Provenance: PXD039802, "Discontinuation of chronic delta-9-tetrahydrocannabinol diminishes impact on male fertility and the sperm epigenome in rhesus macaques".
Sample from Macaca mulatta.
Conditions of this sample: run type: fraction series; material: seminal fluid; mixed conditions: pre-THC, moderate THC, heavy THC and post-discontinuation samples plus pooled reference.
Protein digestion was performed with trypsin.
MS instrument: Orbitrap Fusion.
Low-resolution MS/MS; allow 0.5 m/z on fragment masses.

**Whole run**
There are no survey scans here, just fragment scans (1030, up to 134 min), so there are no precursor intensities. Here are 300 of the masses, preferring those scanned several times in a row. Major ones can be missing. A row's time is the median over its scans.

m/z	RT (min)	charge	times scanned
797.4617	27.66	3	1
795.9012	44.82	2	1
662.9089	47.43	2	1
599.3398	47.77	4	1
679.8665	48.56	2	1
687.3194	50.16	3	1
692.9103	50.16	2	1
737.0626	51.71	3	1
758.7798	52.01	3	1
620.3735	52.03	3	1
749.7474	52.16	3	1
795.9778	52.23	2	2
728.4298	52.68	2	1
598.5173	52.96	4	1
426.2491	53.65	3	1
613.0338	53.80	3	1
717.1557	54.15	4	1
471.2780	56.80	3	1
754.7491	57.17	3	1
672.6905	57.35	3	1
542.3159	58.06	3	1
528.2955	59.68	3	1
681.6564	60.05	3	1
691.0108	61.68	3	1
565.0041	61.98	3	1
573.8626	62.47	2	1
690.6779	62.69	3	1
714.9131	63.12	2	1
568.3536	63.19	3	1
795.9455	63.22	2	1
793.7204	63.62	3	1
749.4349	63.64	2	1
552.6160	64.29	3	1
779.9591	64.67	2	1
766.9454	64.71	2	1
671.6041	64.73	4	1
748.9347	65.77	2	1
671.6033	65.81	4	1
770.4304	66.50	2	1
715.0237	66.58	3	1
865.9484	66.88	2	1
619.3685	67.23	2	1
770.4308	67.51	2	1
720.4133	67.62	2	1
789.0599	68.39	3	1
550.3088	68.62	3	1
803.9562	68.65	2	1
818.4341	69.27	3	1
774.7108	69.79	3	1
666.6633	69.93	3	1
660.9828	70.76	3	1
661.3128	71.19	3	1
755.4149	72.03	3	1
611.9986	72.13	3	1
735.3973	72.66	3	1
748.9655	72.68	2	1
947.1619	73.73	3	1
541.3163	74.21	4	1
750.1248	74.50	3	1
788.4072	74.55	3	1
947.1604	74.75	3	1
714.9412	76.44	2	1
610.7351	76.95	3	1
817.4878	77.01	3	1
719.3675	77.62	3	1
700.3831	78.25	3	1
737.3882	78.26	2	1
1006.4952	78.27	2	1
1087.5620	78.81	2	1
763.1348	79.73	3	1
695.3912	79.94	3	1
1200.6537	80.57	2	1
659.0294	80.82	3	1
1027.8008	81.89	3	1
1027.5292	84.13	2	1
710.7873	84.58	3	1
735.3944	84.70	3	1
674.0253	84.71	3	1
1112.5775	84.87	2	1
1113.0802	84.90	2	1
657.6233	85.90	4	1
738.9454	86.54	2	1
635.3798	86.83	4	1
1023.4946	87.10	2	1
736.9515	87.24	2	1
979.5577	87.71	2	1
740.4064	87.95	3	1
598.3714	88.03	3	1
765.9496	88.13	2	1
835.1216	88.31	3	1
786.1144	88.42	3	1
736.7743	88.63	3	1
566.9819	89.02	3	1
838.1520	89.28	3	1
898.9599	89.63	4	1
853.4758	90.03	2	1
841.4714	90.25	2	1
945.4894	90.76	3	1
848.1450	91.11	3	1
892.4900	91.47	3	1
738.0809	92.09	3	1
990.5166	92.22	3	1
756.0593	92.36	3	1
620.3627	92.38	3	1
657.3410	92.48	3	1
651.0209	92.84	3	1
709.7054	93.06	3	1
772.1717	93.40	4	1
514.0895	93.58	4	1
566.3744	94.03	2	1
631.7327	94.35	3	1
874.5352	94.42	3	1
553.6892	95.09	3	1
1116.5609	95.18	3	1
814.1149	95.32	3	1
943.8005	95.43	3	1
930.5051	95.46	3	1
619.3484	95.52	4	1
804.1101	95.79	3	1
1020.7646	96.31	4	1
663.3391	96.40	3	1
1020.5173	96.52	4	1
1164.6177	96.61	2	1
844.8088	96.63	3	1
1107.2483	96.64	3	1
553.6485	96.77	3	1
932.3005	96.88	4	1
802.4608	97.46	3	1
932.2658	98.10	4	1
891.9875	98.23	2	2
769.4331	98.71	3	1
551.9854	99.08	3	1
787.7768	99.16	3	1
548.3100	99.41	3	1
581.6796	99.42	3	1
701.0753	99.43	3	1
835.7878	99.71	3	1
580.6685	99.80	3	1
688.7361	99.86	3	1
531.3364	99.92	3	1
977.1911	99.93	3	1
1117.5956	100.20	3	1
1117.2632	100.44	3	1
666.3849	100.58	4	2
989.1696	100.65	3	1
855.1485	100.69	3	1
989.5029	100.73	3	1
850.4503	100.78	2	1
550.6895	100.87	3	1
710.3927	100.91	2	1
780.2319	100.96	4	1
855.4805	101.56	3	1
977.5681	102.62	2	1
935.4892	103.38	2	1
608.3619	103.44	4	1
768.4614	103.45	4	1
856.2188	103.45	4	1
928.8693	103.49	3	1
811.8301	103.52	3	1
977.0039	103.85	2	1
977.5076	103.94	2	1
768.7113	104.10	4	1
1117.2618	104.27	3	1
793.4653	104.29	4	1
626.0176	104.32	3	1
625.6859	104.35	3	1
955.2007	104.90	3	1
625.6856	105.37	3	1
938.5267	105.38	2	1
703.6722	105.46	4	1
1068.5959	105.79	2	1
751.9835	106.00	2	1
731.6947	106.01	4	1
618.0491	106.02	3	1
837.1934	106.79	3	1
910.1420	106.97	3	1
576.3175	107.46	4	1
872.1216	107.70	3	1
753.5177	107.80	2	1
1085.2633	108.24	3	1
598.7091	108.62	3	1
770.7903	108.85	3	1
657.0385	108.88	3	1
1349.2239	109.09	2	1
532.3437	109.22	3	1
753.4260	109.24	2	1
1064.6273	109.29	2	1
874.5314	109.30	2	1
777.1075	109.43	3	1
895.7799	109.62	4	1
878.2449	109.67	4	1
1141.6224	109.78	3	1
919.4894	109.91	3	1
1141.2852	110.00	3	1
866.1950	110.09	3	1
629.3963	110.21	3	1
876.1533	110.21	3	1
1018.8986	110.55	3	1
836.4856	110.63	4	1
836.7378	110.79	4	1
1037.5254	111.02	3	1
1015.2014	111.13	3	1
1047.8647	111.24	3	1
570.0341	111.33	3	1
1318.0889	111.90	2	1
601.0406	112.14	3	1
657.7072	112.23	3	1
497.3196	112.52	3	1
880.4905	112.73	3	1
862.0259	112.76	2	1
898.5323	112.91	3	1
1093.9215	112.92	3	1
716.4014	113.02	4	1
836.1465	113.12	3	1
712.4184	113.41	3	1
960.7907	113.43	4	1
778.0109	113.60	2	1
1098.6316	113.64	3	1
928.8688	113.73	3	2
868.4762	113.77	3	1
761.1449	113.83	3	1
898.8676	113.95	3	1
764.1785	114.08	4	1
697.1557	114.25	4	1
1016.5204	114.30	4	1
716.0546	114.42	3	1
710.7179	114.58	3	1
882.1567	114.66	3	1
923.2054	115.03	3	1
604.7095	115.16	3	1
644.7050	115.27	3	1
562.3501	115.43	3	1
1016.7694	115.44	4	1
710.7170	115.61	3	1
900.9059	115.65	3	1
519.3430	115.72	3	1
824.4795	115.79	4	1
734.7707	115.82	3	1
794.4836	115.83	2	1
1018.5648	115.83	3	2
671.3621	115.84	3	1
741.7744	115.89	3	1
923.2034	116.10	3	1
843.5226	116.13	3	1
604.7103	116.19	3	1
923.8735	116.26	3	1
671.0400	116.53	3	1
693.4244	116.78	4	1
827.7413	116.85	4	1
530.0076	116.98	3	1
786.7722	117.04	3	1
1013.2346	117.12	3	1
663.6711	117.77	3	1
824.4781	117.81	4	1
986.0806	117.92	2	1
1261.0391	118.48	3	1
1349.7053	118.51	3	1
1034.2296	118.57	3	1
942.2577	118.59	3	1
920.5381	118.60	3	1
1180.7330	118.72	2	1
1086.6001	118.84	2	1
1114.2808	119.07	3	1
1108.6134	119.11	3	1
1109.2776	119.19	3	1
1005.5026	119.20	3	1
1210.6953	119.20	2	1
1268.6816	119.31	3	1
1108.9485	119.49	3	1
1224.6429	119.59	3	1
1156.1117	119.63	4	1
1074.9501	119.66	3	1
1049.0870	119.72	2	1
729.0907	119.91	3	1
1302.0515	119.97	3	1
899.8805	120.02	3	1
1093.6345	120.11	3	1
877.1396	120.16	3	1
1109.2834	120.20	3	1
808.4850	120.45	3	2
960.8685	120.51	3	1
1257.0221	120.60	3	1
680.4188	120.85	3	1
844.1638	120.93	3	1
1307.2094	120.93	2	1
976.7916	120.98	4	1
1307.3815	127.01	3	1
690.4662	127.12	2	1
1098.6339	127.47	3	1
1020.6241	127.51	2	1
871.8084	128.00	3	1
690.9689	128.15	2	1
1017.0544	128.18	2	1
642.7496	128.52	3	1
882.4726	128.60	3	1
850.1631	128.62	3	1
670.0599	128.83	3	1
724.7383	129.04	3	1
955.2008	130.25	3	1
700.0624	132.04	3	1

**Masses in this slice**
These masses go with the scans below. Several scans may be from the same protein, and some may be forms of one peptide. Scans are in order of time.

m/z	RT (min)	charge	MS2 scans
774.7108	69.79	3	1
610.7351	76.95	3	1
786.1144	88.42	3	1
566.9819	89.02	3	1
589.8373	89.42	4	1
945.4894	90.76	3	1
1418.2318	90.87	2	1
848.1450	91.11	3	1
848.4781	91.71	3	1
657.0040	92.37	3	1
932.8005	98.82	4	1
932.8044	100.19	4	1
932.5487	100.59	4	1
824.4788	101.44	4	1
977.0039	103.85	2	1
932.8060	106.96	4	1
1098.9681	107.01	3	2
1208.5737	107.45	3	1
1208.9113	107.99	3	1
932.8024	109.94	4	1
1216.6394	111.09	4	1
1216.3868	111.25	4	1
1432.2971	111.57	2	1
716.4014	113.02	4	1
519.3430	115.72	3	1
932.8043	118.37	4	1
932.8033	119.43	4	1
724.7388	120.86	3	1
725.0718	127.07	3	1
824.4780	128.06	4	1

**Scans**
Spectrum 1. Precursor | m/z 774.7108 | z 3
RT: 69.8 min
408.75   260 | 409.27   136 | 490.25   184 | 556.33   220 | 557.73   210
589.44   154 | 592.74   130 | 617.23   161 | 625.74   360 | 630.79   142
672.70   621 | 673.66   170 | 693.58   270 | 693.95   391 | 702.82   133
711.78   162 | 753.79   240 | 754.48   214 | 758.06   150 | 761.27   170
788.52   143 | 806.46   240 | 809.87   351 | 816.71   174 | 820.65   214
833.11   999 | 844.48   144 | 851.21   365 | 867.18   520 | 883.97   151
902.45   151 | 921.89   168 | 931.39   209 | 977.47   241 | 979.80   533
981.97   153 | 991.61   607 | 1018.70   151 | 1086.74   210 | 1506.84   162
Assignments: y(12)++ = 672.70, y(13) = 1506.84, y(15)++ = 883.97, b(2) = 556.33, b(4) = 816.71, b(5) = 979.80, b(9)++ = 711.78, b(9)-H2O++ = 702.82, a(3) = 625.74, y(7) or b(12)-H2O++ = 844.48
Likeliest peptide: [TMTpro]-HNPYYPEDTGQVFQVSH
Estimated probability: 35%
Lower-ranked matches: none close

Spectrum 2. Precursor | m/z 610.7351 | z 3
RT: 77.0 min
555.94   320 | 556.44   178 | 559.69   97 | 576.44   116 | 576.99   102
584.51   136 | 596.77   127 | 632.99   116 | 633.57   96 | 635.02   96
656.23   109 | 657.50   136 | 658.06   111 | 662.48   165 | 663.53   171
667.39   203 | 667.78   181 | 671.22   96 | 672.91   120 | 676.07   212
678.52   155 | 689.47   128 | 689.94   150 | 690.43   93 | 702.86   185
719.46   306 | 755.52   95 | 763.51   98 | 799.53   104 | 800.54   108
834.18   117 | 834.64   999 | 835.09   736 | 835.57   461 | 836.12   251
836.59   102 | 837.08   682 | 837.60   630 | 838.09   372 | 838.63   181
Assignments: y(3) = 662.48, y(4) = 719.46, y(5)++ = 576.44, y(7)++ = 689.47, b(3) = 678.52, b(4)++ = 555.94, b(5)++ = 584.51, y(6)++ or b(6)++ = 632.99
Likeliest peptide: [TMTpro]-FLLK[TMTpro]GPNK[TMTpro] via the M+1 peak
Estimated probability: 99%
Lower-ranked matches: none close

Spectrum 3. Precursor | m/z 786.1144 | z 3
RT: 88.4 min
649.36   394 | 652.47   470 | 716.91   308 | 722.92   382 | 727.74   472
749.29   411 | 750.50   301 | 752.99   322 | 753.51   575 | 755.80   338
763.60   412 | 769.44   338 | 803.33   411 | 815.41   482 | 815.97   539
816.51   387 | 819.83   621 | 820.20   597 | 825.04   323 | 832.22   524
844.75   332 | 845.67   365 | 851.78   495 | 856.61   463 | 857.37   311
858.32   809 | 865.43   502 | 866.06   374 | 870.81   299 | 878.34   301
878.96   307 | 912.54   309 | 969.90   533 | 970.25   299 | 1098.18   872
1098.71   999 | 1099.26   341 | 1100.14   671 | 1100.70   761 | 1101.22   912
Assignments: y(5) = 912.54, b(5)++ = 649.36, b(6)++ = 722.92, b(8)++ = 815.41
Likeliest peptide: [TMTpro]-YK[TMTpro]PWNFGQFEK[TMTpro]
Estimated probability: 90%
Lower-ranked matches: none close

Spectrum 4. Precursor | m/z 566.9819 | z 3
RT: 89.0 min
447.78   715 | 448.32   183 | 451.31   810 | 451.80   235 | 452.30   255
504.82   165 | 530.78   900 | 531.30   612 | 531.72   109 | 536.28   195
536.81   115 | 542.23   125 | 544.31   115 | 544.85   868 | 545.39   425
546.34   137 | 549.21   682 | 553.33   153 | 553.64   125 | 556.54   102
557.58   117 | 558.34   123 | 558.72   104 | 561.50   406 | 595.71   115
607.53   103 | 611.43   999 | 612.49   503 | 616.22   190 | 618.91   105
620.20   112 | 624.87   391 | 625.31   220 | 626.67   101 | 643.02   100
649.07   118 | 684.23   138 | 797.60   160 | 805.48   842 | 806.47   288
Assignments: y(1) = 451.31, y(2) = 611.43, y(3) = 797.60, y(4)++ = 447.78, y(5)++ = 504.82, b(2) = 531.30, b(4) = 805.48, b(5)++ = 451.80, b(6)++ = 544.85, b(7)++ = 624.87, y(2) M+1 = 612.49, b(4) M+1 = 806.47
Likeliest peptide: [TMTpro]-LLC[Carbamidomethyl]NPWC[Carbamidomethyl]K[TMTpro]
Estimated probability: 99%
Lower-ranked matches: none close

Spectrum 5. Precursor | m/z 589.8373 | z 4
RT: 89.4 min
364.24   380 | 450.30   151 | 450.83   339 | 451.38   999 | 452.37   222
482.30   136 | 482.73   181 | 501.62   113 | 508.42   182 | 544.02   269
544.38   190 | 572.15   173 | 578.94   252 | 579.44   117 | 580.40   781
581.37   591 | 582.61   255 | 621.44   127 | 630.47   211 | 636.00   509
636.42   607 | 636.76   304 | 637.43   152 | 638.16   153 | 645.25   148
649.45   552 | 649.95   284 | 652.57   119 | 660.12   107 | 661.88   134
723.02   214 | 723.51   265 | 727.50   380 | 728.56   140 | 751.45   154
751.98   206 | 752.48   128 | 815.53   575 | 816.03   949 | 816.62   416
Same neutral mass as scan 3, in a different charge state. The peaks in common include that scan's b(5)++, b(6)++ and b(8)++.
Assignments: y(1) = 451.38, y(2) = 580.40, y(3) = 727.50, y(3)++ = 364.24, b(2)++ = 450.83, b(5)++ = 649.45, b(6)++ = 723.02, b(7)++ = 751.45, b(8)++ = 815.53, y(1) M+1 = 452.37, y(3) M+1 = 728.56
Likeliest peptide: [TMTpro]-YK[TMTpro]PWNFGQFEK[TMTpro]
Estimated probability: 99%
Lower-ranked matches: none close

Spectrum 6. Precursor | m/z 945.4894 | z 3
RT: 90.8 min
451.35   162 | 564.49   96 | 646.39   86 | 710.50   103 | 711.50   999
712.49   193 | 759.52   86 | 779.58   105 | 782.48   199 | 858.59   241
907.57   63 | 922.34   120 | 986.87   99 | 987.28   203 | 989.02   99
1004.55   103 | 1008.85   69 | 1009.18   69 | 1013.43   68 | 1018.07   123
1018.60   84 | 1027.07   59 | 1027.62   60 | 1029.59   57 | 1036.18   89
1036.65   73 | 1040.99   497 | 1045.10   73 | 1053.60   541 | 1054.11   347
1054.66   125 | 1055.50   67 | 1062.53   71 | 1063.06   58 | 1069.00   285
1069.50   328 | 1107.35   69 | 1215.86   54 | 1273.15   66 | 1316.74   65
Assignments: y(1) = 451.35, y(3) = 711.50, y(4) = 782.48, y(15)++ = 989.02, b(4) = 646.39, b(5) = 759.52, b(6) = 858.59, b(8) = 1029.59, b(9) = 1215.86, b(10) = 1316.74, b(17)++ = 1027.07, b(18)++ = 1062.53, b(17)-H2O++ = 1018.07, b(18)-H2O++ = 1053.60, y(3) M+1 = 712.49
Likeliest peptide: [TMTpro]-GQGVLVGNWTGDYQDGTAPYK[TMTpro]
Estimated probability: 99%
Lower-ranked matches: none close

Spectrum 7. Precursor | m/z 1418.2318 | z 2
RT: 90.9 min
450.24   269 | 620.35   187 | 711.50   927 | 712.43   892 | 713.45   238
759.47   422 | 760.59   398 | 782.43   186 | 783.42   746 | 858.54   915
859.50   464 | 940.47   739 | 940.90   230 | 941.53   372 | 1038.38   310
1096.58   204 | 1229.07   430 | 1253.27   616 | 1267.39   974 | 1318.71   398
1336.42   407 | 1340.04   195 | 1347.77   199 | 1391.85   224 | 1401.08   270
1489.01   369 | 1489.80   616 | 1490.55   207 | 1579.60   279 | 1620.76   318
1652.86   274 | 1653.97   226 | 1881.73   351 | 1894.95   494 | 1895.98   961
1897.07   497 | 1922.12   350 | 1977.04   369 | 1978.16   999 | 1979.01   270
Against scan 6, this peptide measures about 1.00 Da heavier. Shared peaks include scan 6's b(5), b(6), y(3) and y(4).
Assignments: y(3) = 711.50, y(4) = 782.43, y(6) = 940.47, y(9) = 1347.77, y(12) = 1620.76, b(5) = 759.47, b(6) = 858.54, b(15) = 1895.98, b(6) M+1 = 859.50, b(15) M+1 = 1897.07
Likeliest peptide: [TMTpro]-GQGVLVGNWTGDYQ[Deamidated]DGTAPYK[TMTpro]
Estimated probability: 55%
Lower-ranked matches: [TMTpro]-GQGVLVGNWTGDYQDGTAPYK[TMTpro] via the M+1 peak (5%)
Deamidation and a 13C precursor both add about 1 Da.

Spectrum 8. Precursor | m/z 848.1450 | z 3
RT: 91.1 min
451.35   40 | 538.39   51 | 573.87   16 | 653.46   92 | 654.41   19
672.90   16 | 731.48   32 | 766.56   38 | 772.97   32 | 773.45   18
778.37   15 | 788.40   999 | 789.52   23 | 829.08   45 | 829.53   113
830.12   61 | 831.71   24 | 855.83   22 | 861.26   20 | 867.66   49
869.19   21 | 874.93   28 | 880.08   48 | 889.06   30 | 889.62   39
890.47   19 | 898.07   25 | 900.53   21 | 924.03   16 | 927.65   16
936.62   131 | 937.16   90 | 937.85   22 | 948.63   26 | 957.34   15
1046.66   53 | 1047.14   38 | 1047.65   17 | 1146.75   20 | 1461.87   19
Assignments: y(1) = 451.35, y(2) = 538.39, y(3) = 653.46, y(4) = 766.56, y(5) = 867.66, b(8) = 1146.75, b(11) = 1461.87, b(11)++ = 731.48, b(14)++ = 889.06, b(17)++ = 1046.66, b(12)-H2O++ = 772.97, b(13)-H2O++ = 829.53, b(14)-H2O++ = 880.08, b(15)-H2O++ = 936.62, y(3) M+1 = 654.41
Likeliest peptide: [TMTpro]-TSQIQGQVSEVTLTLDSK[TMTpro]
Estimated probability: 90%
Lower-ranked matches: none close

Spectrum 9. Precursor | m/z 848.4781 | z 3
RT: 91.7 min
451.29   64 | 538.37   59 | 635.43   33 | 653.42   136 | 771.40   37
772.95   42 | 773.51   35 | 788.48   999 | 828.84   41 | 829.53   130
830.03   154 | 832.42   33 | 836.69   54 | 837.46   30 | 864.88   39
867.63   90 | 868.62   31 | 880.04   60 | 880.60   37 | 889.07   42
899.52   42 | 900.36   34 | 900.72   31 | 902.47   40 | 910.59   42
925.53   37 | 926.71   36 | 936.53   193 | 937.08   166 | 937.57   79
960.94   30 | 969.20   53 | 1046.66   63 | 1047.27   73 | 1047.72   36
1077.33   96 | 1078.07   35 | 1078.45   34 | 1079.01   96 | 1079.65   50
Assignments: y(1) = 451.29, y(2) = 538.37, y(3) = 653.42, y(5) = 867.63, b(14)++ = 889.07, b(17)++ = 1046.66, y(3)-H2O = 635.43, b(6)-NH3 = 902.47, b(12)-H2O++ = 772.95, b(13)-H2O++ = 829.53, b(15)-H2O++ = 936.53, y(5) M+1 = 868.62
Likeliest peptide: [TMTpro]-TSQIQGQVSEVTLTLDSK[TMTpro] via the M+1 peak
Estimated probability: 55%
Lower-ranked matches: none close

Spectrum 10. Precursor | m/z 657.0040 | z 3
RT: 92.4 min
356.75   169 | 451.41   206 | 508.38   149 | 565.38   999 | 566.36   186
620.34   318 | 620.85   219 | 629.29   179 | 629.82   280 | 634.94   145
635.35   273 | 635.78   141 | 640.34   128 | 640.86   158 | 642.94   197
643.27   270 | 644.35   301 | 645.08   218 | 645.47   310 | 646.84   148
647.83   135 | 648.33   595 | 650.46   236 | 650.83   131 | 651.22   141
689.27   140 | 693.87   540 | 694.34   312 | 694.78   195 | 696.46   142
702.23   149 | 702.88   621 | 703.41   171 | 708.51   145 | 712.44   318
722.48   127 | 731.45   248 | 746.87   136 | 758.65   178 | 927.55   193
Assignments: y(1) = 451.41, y(2) = 508.38, y(3) = 565.38, y(4) = 712.44, y(4)++ = 356.75, y(10)++ = 693.87, b(3) = 696.46, b(5) = 927.55, b(9)++ = 702.88, b(10)++ = 731.45, b(8)-H2O++ = 620.34, b(10)-H2O++ = 722.48, y(3) M+1 = 566.36
Likeliest peptide: [TMTpro]-FMLC[Carbamidomethyl]AGSWM[Oxidation]GGK[TMTpro]
Estimated probability: 95%
Lower-ranked matches: none close

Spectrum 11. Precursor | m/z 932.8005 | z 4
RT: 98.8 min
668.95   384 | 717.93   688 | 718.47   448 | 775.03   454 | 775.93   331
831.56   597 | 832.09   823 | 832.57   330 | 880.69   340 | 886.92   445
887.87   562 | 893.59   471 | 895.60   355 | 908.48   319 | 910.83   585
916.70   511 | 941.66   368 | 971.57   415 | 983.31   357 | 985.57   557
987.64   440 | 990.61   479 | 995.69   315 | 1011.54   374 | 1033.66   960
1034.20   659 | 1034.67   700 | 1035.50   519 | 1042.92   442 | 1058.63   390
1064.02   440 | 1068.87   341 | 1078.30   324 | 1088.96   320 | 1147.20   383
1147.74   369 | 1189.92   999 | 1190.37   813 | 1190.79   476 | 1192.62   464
Assignments: none
Likeliest peptide: no confident match

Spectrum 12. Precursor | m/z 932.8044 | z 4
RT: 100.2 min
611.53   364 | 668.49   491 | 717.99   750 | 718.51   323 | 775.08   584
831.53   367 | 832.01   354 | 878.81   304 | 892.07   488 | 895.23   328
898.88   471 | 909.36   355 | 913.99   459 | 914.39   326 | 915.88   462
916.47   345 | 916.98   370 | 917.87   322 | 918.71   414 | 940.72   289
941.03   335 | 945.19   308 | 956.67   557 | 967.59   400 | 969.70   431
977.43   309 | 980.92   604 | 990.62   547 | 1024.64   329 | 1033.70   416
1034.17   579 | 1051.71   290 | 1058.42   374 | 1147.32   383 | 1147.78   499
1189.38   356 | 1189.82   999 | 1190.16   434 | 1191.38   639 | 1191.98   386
Assignments: y(3) = 940.72, y(13)++ = 1033.70, y(15)++ = 1147.32, b(6)++ = 611.53, b(9)++ = 775.08
Likeliest peptide: [TMTpro]-K[TMTpro]TAALQNVNISGSFELQLYTGK[TMTpro]K[TMTpro] via the M+1 peak
Estimated probability: 85%
Lower-ranked matches: none close

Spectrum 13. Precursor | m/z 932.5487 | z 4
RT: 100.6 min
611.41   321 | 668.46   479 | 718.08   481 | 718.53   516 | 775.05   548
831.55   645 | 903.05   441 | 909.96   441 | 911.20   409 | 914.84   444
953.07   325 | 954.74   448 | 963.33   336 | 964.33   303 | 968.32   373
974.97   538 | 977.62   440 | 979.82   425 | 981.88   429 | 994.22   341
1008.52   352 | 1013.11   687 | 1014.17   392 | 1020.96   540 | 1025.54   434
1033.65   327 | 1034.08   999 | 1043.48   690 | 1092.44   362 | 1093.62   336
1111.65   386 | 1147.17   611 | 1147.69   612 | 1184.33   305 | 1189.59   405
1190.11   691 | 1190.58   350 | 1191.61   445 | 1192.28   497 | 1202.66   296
Assignments: y(13)++ = 1034.08, y(15)++ = 1147.17, b(8)++ = 718.08, b(14)++ = 1020.96
Likeliest peptide: [TMTpro]-K[TMTpro]TAALQNVNISGSFELQLYTGK[TMTpro]K[TMTpro]
Estimated probability: 70%
Lower-ranked matches: none close

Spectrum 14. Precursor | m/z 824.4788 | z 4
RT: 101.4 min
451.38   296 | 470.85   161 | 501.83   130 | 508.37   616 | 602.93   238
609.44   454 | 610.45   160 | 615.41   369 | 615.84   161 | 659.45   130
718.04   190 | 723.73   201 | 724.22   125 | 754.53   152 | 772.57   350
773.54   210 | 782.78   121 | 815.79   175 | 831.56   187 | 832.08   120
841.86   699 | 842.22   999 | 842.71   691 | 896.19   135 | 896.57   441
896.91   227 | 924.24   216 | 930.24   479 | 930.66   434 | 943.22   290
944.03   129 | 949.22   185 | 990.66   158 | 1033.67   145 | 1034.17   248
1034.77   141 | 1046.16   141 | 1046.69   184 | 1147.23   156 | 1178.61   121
Assignments: y(1) = 451.38, y(3)++ = 470.85, y(5)++ = 602.93, y(7)++ = 723.73, y(13)++ = 1033.67, y(15)++ = 1147.23, b(9)++ = 615.41, b(17)++ = 1046.16, b(19)++ = 1178.61
Likeliest peptide: [TMTpro]-TAALQNVNISGSFELQLYTGK[TMTpro]K[TMTpro]
Estimated probability: 90%
Lower-ranked matches: none close

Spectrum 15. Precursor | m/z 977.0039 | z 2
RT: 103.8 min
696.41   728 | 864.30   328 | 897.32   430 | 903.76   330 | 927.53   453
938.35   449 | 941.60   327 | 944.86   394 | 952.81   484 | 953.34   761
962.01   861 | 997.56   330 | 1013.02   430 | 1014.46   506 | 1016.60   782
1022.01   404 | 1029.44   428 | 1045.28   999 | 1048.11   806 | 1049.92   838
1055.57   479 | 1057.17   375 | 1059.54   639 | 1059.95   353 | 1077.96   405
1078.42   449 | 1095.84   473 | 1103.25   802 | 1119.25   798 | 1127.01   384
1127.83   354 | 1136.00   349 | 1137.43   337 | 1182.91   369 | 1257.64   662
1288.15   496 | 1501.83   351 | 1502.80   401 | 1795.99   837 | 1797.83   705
Assignments: y(9) = 1257.64, y(11) = 1501.83, b(5) = 927.53, b(11) = 1502.80, y(4) or b(3) = 696.41
Likeliest peptide: [TMTpro]-FMLC[Carbamidomethyl]AGSWMGGK[TMTpro]
Estimated probability: 90%
Lower-ranked matches: none close

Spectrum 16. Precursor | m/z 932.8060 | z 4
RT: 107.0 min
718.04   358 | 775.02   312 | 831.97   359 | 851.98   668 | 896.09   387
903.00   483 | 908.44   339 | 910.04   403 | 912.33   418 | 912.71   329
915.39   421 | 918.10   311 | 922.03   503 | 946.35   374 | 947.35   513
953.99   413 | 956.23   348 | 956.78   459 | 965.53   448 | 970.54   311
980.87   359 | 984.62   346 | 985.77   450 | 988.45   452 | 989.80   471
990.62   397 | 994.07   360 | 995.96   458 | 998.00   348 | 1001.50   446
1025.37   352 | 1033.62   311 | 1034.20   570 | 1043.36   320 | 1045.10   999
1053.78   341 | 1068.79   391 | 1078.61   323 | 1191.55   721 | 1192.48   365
Assignments: none
Likeliest peptide: unidentified

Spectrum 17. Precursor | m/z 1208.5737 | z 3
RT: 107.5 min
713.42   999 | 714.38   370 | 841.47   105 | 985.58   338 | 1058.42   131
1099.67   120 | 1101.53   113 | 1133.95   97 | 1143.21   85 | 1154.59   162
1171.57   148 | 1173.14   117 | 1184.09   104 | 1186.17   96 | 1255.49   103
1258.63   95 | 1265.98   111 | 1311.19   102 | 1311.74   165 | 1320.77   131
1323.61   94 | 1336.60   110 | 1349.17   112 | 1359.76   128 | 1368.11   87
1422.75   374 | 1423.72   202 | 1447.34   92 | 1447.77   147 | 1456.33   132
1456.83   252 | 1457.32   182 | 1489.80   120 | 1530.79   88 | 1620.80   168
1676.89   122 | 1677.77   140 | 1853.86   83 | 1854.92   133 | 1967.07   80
Assignments: y(6) = 713.42, y(7) = 841.47, y(9) = 985.58, y(10) = 1171.57, y(11) = 1258.63, y(12) = 1359.76, y(20)++ = 1101.53, b(11) = 1323.61, b(12) = 1422.75, b(16) = 1853.86, b(17) = 1967.07, b(26)++ = 1456.33, b(30)++ = 1676.89, y(10)-NH3 = 1154.59, b(23)-H2O++ = 1311.19, b(26)-H2O++ = 1447.34, y(6) M+1 = 714.38, b(12) M+1 = 1423.72
Likeliest peptide: [TMTpro]-STC[Carbamidomethyl]SGDSGGPLVC[Carbamidomethyl]DGVLQGITSWGSQPC[Carbamidomethyl]ALPR
Estimated probability: 90%
Lower-ranked matches: none close

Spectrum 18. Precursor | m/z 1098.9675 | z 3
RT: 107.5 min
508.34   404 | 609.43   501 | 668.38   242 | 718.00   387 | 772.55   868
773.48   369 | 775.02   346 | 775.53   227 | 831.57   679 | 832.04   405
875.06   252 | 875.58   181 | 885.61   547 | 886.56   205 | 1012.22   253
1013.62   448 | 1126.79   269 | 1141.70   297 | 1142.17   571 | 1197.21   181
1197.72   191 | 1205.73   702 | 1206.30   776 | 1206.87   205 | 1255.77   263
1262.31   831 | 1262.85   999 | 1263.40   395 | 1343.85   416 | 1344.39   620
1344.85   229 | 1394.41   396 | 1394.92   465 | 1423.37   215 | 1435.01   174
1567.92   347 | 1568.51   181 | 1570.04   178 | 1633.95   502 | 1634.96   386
Assignments: y(2) = 508.34, y(3) = 609.43, y(4) = 772.55, y(5) = 885.61, y(6) = 1013.62, y(7) = 1126.79, y(8) = 1255.77, y(12) = 1633.95, b(7)++ = 668.38, b(8) = 1435.01, b(8)++ = 718.00, b(9)++ = 775.02, b(10)++ = 831.57, b(11)++ = 875.06, b(16)++ = 1141.70, b(17)++ = 1205.73, b(18)++ = 1262.31, b(19)++ = 1343.85, b(20)++ = 1394.41, y(4) M+1 = 773.48, y(5) M+1 = 886.56, y(12) M+1 = 1634.96
Likeliest peptide: [TMTpro]-K[TMTpro]TAALQNVNISGSFELQLYTGK[TMTpro]
Estimated probability: 99%
Lower-ranked matches: none close

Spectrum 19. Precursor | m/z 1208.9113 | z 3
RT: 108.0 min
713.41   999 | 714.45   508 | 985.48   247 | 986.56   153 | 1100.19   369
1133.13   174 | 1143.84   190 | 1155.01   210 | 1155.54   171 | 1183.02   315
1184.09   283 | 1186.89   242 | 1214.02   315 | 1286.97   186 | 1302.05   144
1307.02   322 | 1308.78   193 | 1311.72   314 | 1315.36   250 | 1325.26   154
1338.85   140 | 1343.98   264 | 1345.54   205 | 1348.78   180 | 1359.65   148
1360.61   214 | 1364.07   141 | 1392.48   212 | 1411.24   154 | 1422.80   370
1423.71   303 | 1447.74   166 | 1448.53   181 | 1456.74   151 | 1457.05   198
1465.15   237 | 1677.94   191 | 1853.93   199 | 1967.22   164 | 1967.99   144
Assignments: y(6) = 713.41, y(9) = 985.48, y(12) = 1359.65, b(12) = 1422.80, b(16) = 1853.93, b(20)++ = 1133.13, b(24)++ = 1348.78, b(25)++ = 1392.48, y(6) M+1 = 714.45, y(9) M+1 = 986.56, b(12) M+1 = 1423.71
Likeliest peptide: [TMTpro]-STC[Carbamidomethyl]SGDSGGPLVC[Carbamidomethyl]DGVLQGITSWGSQPC[Carbamidomethyl]ALPR via the M+1 peak
Estimated probability: 30%
Lower-ranked matches: [TMTpro]-STC[Carbamidomethyl]SGDSGGPLVC[Carbamidomethyl]DGVLQGITSWGSQ[Deamidated]PC[Carbamidomethyl]ALPR (15%); [TMTpro]-STC[Carbamidomethyl]SGDSGGPLVC[Carbamidomethyl]DGVLQ[Deamidated]GITSWGSQPC[Carbamidomethyl]ALPR (10%)

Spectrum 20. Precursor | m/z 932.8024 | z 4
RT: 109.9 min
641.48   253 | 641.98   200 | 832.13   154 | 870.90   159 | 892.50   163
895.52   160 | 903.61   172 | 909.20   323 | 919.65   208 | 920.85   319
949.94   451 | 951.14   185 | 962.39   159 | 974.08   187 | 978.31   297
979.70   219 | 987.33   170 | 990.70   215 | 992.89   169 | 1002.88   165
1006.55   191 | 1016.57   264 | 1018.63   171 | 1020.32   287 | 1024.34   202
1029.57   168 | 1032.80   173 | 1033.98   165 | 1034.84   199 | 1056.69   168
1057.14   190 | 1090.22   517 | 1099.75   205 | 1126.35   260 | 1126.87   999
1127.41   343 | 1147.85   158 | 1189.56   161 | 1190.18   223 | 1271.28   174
Assignments: none
Likeliest peptide: unidentified

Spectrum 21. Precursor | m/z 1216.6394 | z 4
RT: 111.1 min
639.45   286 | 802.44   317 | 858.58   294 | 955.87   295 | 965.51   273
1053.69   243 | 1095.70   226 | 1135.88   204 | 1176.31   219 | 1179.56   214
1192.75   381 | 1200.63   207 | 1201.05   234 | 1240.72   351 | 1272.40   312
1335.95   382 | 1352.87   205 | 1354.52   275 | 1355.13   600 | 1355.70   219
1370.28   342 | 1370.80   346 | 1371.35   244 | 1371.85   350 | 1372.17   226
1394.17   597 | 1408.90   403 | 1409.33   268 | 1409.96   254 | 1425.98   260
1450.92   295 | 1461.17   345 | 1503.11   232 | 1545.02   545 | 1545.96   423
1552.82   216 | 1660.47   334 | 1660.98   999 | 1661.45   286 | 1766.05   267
Assignments: y(3) = 639.45, y(4) = 802.44, y(5) = 965.51, y(10) = 1545.02, y(18)++ = 1370.28, y(30)+++ = 1335.95, b(6) = 858.58, b(20)++ = 1192.75, b(21)++ = 1408.90, b(18)-H2O++ = 1053.69, y(10) M+1 = 1545.96
Likeliest peptide: [TMTpro]-GQGVLVGNWTGDYQDGTAPYK[TMTpro]WTGSAPILQQYYSTK[TMTpro] via the M+1 peak
Estimated probability: 45%
Lower-ranked matches: [TMTpro]-GQGVLVGN[Deamidated]WTGDYQDGTAPYK[TMTpro]WTGSAPILQQYYSTK[TMTpro] (5%)
Deamidation and a 13C precursor both add about 1 Da.

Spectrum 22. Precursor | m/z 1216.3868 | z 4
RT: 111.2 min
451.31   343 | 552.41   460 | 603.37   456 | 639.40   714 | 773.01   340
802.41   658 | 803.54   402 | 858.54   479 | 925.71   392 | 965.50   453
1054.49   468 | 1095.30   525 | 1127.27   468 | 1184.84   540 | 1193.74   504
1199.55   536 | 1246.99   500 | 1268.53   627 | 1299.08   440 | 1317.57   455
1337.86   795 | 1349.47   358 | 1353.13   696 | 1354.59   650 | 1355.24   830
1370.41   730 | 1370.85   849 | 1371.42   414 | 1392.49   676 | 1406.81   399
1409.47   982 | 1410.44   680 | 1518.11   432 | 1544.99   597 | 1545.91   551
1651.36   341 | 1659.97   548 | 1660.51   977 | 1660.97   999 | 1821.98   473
Assignments: y(1) = 451.31, y(2) = 552.41, y(3) = 639.40, y(4) = 802.41, y(5) = 965.50, y(10) = 1544.99, y(10)++ = 773.01, y(18)++ = 1370.41, b(6) = 858.54, b(26)++ = 1659.97, y(4) M+1 = 803.54, y(10) M+1 = 1545.91
Likeliest peptide: [TMTpro]-GQGVLVGNWTGDYQDGTAPYK[TMTpro]WTGSAPILQQYYSTK[TMTpro]
Estimated probability: 90%
Lower-ranked matches: none close

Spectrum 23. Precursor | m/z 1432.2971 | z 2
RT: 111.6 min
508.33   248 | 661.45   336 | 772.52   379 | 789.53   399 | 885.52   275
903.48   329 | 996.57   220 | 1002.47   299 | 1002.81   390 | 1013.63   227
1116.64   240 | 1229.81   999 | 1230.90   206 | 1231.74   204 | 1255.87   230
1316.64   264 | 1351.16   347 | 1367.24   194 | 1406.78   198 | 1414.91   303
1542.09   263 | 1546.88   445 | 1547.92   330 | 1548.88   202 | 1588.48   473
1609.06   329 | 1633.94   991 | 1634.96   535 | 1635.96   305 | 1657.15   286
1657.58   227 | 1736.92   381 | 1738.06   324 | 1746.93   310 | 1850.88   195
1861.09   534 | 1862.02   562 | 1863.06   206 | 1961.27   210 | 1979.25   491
Assignments: y(2) = 508.33, y(4) = 772.52, y(6) = 1013.63, y(8) = 1255.87, y(11) = 1546.88, y(12) = 1633.94, y(13) = 1746.93, y(14) = 1861.09, b(4) = 661.45, b(5) = 789.53, b(6) = 903.48, b(7) = 1002.81, b(8) = 1116.64, b(9) = 1229.81, b(10) = 1316.64, b(14) = 1736.92, y(6)-NH3 = 996.57, y(5) or b(6)-H2O = 885.52, b(9) M+1 = 1230.90, y(11) M+1 = 1547.92, y(12) M+1 = 1634.96, b(14) M+1 = 1738.06, y(14) M+1 = 1862.02
Likeliest peptide: [TMTpro]-TAALQNVNISGSFELQLYTGK[TMTpro] via the M+1 peak
Estimated probability: 90%
Lower-ranked matches: none close

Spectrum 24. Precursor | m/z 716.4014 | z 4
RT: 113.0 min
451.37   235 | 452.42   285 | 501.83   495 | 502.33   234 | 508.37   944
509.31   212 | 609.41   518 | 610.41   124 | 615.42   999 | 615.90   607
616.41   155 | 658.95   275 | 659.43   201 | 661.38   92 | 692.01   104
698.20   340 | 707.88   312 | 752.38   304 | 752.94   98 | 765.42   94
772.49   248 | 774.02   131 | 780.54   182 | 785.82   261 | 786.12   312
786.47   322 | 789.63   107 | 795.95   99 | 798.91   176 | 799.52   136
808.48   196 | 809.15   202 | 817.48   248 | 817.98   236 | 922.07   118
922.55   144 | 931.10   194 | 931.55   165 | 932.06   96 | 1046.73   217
Compared with scan 18, the neutral mass is about 432.30 Da lighter. The peaks in common include that scan's y(2), y(3) and y(4). Shifted by that mass, divided by the ion's charge: scan 18's b(11)++ to 658.95 (b(10)++ here).
Assignments: y(1) = 451.37, y(2) = 508.37, y(3) = 609.41, y(4) = 772.49, y(11)++ = 774.02, y(12)++ = 817.48, y(14)++ = 931.10, b(4) = 661.38, b(5) = 789.63, b(10)++ = 658.95, y(2) M+1 = 509.31, y(3) M+1 = 610.41
Likeliest peptide: [TMTpro]-TAALQNVNISGSFELQLYTGK[TMTpro]
Estimated probability: 90%
Lower-ranked matches: none close

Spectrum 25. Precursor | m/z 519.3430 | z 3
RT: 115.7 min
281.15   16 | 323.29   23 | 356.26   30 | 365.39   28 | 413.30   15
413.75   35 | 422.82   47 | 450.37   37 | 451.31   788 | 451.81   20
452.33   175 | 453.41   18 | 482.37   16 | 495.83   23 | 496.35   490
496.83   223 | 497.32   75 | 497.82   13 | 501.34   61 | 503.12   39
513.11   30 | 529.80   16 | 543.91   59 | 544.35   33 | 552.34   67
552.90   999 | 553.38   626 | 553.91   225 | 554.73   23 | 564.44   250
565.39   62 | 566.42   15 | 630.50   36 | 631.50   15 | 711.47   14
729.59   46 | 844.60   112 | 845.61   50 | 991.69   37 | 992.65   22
Assignments: y(1) = 451.31, y(2) = 564.44, b(3) = 630.50, b(4) = 729.59, b(4)++ = 365.39, b(5) = 844.60, b(5)++ = 422.82, b(6) = 991.69, b(6)++ = 496.35, b(7)++ = 552.90, b(7)-H2O++ = 543.91, y(2) M+1 = 565.39, b(3) M+1 = 631.50, b(5) M+1 = 845.61, b(6) M+1 = 992.65
Likeliest peptide: [TMTpro]-VLLVDFLK[TMTpro] via the M+1 peak
Estimated probability: 99%
Lower-ranked matches: none close

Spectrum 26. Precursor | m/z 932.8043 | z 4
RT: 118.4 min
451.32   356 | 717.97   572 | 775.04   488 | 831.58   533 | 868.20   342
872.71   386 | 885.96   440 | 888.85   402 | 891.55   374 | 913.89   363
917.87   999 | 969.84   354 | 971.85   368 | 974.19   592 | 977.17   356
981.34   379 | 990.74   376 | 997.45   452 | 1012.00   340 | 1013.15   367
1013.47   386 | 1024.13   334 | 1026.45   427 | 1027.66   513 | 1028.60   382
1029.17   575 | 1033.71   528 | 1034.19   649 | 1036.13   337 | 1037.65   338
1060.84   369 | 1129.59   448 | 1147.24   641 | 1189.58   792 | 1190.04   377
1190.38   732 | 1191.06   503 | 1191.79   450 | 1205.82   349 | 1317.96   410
Assignments: y(1) = 451.32, y(13)++ = 1033.71, y(15)++ = 1147.24, b(8)++ = 717.97, b(9)++ = 775.04, b(10)++ = 831.58, b(17)++ = 1205.82, y(6) or y(18)++ = 1317.96
Likeliest peptide: [TMTpro]-K[TMTpro]TAALQNVNISGSFELQLYTGK[TMTpro]K[TMTpro] via the M+1 peak
Estimated probability: 75%
Lower-ranked matches: none close

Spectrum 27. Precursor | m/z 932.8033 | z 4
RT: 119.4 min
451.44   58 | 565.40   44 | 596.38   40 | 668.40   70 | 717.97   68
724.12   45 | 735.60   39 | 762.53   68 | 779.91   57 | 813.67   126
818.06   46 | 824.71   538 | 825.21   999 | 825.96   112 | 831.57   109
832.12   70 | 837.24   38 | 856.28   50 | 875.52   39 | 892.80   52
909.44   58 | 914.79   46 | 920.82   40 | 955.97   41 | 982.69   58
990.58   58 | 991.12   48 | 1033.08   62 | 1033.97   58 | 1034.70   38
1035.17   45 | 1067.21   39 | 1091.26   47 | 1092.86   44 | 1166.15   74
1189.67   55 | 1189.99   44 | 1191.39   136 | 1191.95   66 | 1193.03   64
Assignments: y(1) = 451.44, b(10)++ = 831.57
Likeliest peptide: [TMTpro]-K[TMTpro]TAALQNVNISGSFELQLYTGK[TMTpro]K[TMTpro] via the M+1 peak
Estimated probability: 35%
Lower-ranked matches: none close

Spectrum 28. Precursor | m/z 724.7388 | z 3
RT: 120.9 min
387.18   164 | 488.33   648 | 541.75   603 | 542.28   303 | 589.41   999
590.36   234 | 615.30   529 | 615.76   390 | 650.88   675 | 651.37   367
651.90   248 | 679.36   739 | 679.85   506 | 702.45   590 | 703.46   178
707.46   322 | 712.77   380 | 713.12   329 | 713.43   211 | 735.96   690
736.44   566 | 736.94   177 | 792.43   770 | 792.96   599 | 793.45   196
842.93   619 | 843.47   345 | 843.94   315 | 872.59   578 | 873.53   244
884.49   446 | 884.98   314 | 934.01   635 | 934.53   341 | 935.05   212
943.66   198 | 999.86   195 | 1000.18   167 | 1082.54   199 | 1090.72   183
Assignments: y(3) = 387.18, y(4) = 488.33, y(5) = 589.41, y(6) = 702.45, y(8) = 872.59, y(9) = 943.66, y(10) = 1090.72, b(6) = 1082.54, b(8)++ = 650.88, b(9)++ = 679.36, b(10)++ = 735.96, b(11)++ = 792.43, b(12)++ = 842.93, b(15)++ = 999.86, y(5) M+1 = 590.36, y(6) M+1 = 703.46, y(8) M+1 = 873.53
Likeliest peptide: [TMTpro]-FGQC[Carbamidomethyl]WVFAGILTTVLR
Estimated probability: 90%
Lower-ranked matches: none close

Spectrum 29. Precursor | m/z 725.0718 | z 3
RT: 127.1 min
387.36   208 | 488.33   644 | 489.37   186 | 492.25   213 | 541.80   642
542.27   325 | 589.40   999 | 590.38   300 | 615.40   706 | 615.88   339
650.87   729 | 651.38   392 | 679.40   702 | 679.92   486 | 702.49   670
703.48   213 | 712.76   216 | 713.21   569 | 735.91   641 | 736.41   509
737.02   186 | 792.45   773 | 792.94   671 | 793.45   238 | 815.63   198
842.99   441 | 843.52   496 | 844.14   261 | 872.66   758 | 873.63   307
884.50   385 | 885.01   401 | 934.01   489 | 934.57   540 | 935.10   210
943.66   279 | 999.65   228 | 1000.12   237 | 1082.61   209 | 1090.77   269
Assignments: y(3) = 387.36, y(4) = 488.33, y(5) = 589.40, y(6) = 702.49, y(7) = 815.63, y(8) = 872.66, y(9) = 943.66, y(10) = 1090.77, b(6) = 1082.61, b(8)++ = 650.87, b(9)++ = 679.40, b(10)++ = 735.91, b(11)++ = 792.45, b(12)++ = 842.99, b(15)++ = 999.65, b(13)-H2O++ = 884.50, b(5)++ or b(2)-NH3 = 492.25, y(4) M+1 = 489.37, y(5) M+1 = 590.38, y(6) M+1 = 703.48, y(8) M+1 = 873.63
Likeliest peptide: [TMTpro]-FGQC[Carbamidomethyl]WVFAGILTTVLR via the M+1 peak
Estimated probability: 99%
Lower-ranked matches: none close

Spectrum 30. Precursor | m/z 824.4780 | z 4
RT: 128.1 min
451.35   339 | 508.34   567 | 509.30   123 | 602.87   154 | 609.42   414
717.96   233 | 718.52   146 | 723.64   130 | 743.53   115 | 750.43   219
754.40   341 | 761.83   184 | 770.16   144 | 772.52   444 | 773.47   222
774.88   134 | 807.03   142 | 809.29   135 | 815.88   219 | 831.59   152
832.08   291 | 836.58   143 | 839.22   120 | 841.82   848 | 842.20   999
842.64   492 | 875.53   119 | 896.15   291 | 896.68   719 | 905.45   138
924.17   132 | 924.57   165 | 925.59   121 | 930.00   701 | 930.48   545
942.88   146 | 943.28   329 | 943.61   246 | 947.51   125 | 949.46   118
The same neutral mass as scan 18, at another charge, but 21 min later. Shared peaks include that scan's b(8)++, b(10)++, y(2), y(3) and y(4).
Assignments: y(1) = 451.35, y(2) = 508.34, y(3) = 609.42, y(4) = 772.52, b(8)++ = 717.96, b(10)++ = 831.59, y(2) M+1 = 509.30, y(4) M+1 = 773.47
Likeliest peptide: [TMTpro]-K[TMTpro]TAALQNVNISGSFELQLYTGK[TMTpro]
Estimated probability: 90%
Lower-ranked matches: none close

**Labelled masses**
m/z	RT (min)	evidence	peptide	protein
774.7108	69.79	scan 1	[TMTpro]-HNPYYPEDTGQVFQVSH (only a guess)	KLK3, if the peptide is right
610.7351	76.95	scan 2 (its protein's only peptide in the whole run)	[TMTpro]-FLLK[TMTpro]GPNK[TMTpro] via the M+1 peak	CFH (rests on one peptide)
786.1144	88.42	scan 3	[TMTpro]-YK[TMTpro]PWNFGQFEK[TMTpro]	TGM4
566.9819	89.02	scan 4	[TMTpro]-LLC[Carbamidomethyl]NPWC[Carbamidomethyl]K[TMTpro]	TGM4
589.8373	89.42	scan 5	[TMTpro]-YK[TMTpro]PWNFGQFEK[TMTpro]	TGM4
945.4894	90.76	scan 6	[TMTpro]-GQGVLVGNWTGDYQDGTAPYK[TMTpro]	TGM4
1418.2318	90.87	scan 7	[TMTpro]-GQGVLVGNWTGDYQ[Deamidated]DGTAPYK[TMTpro] (uncertain)	TGM4, if the peptide is right
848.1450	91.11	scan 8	[TMTpro]-TSQIQGQVSEVTLTLDSK[TMTpro]	TGM4
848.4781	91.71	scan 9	[TMTpro]-TSQIQGQVSEVTLTLDSK[TMTpro] via the M+1 peak (uncertain)	TGM4, if the peptide is right
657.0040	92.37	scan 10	[TMTpro]-FMLC[Carbamidomethyl]AGSWM[Oxidation]GGK[TMTpro]	KLK3
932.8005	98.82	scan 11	unknown	-
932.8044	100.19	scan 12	[TMTpro]-K[TMTpro]TAALQNVNISGSFELQLYTGK[TMTpro]K[TMTpro] via the M+1 peak	TGM4
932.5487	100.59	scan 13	[TMTpro]-K[TMTpro]TAALQNVNISGSFELQLYTGK[TMTpro]K[TMTpro] (uncertain)	TGM4, if the peptide is right
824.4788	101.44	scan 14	[TMTpro]-TAALQNVNISGSFELQLYTGK[TMTpro]K[TMTpro]	TGM4
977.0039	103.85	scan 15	[TMTpro]-FMLC[Carbamidomethyl]AGSWMGGK[TMTpro]	KLK3
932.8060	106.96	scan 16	unknown	-
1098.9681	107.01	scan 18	[TMTpro]-K[TMTpro]TAALQNVNISGSFELQLYTGK[TMTpro]	TGM4
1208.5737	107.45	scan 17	[TMTpro]-STC[Carbamidomethyl]SGDSGGPLVC[Carbamidomethyl]DGVLQGITSWGSQPC[Carbamidomethyl]ALPR	KLK3
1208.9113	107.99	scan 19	[TMTpro]-STC[Carbamidomethyl]SGDSGGPLVC[Carbamidomethyl]DGVLQGITSWGSQPC[Carbamidomethyl]ALPR via the M+1 peak (only a guess)	KLK3, if the peptide is right
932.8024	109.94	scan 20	unknown	-
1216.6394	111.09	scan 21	[TMTpro]-GQGVLVGNWTGDYQDGTAPYK[TMTpro]WTGSAPILQQYYSTK[TMTpro] via the M+1 peak (only a guess)	TGM4, if the peptide is right
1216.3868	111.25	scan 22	[TMTpro]-GQGVLVGNWTGDYQDGTAPYK[TMTpro]WTGSAPILQQYYSTK[TMTpro]	TGM4
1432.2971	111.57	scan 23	[TMTpro]-TAALQNVNISGSFELQLYTGK[TMTpro] via the M+1 peak	TGM4
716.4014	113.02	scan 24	[TMTpro]-TAALQNVNISGSFELQLYTGK[TMTpro]	TGM4
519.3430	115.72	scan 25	[TMTpro]-VLLVDFLK[TMTpro] via the M+1 peak	TGM4
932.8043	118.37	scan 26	[TMTpro]-K[TMTpro]TAALQNVNISGSFELQLYTGK[TMTpro]K[TMTpro] via the M+1 peak (uncertain)	TGM4, if the peptide is right
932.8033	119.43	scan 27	[TMTpro]-K[TMTpro]TAALQNVNISGSFELQLYTGK[TMTpro]K[TMTpro] via the M+1 peak (only a guess)	TGM4, if the peptide is right
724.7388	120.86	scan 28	[TMTpro]-FGQC[Carbamidomethyl]WVFAGILTTVLR	TGM4
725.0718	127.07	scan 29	[TMTpro]-FGQC[Carbamidomethyl]WVFAGILTTVLR via the M+1 peak	TGM4
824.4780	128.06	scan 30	[TMTpro]-K[TMTpro]TAALQNVNISGSFELQLYTGK[TMTpro]	TGM4

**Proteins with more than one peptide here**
- Scans 3, 4, 5, 6, 8, 12, 14, 18, 22, 23, 24, 25, 28, 29 and 30: 11 peptides of Protein-glutamine gamma-glutamyltransferase 4 (TGM4, A0A5F8AHV0). These scans cover residues 10-17, 136-143, 176-186, 225-260, 265-280, 497-519 and 529-546 of its 684 residues. Scans 7, 9, 13, 21, 26 and 27 may belong here too.
- Scans 10, 15 and 17: 2 peptides of Prostate-specific antigen (KLK3, P33619). These scans cover residues 195-238 of its 261 residues. Scans 1 and 19 may belong here too.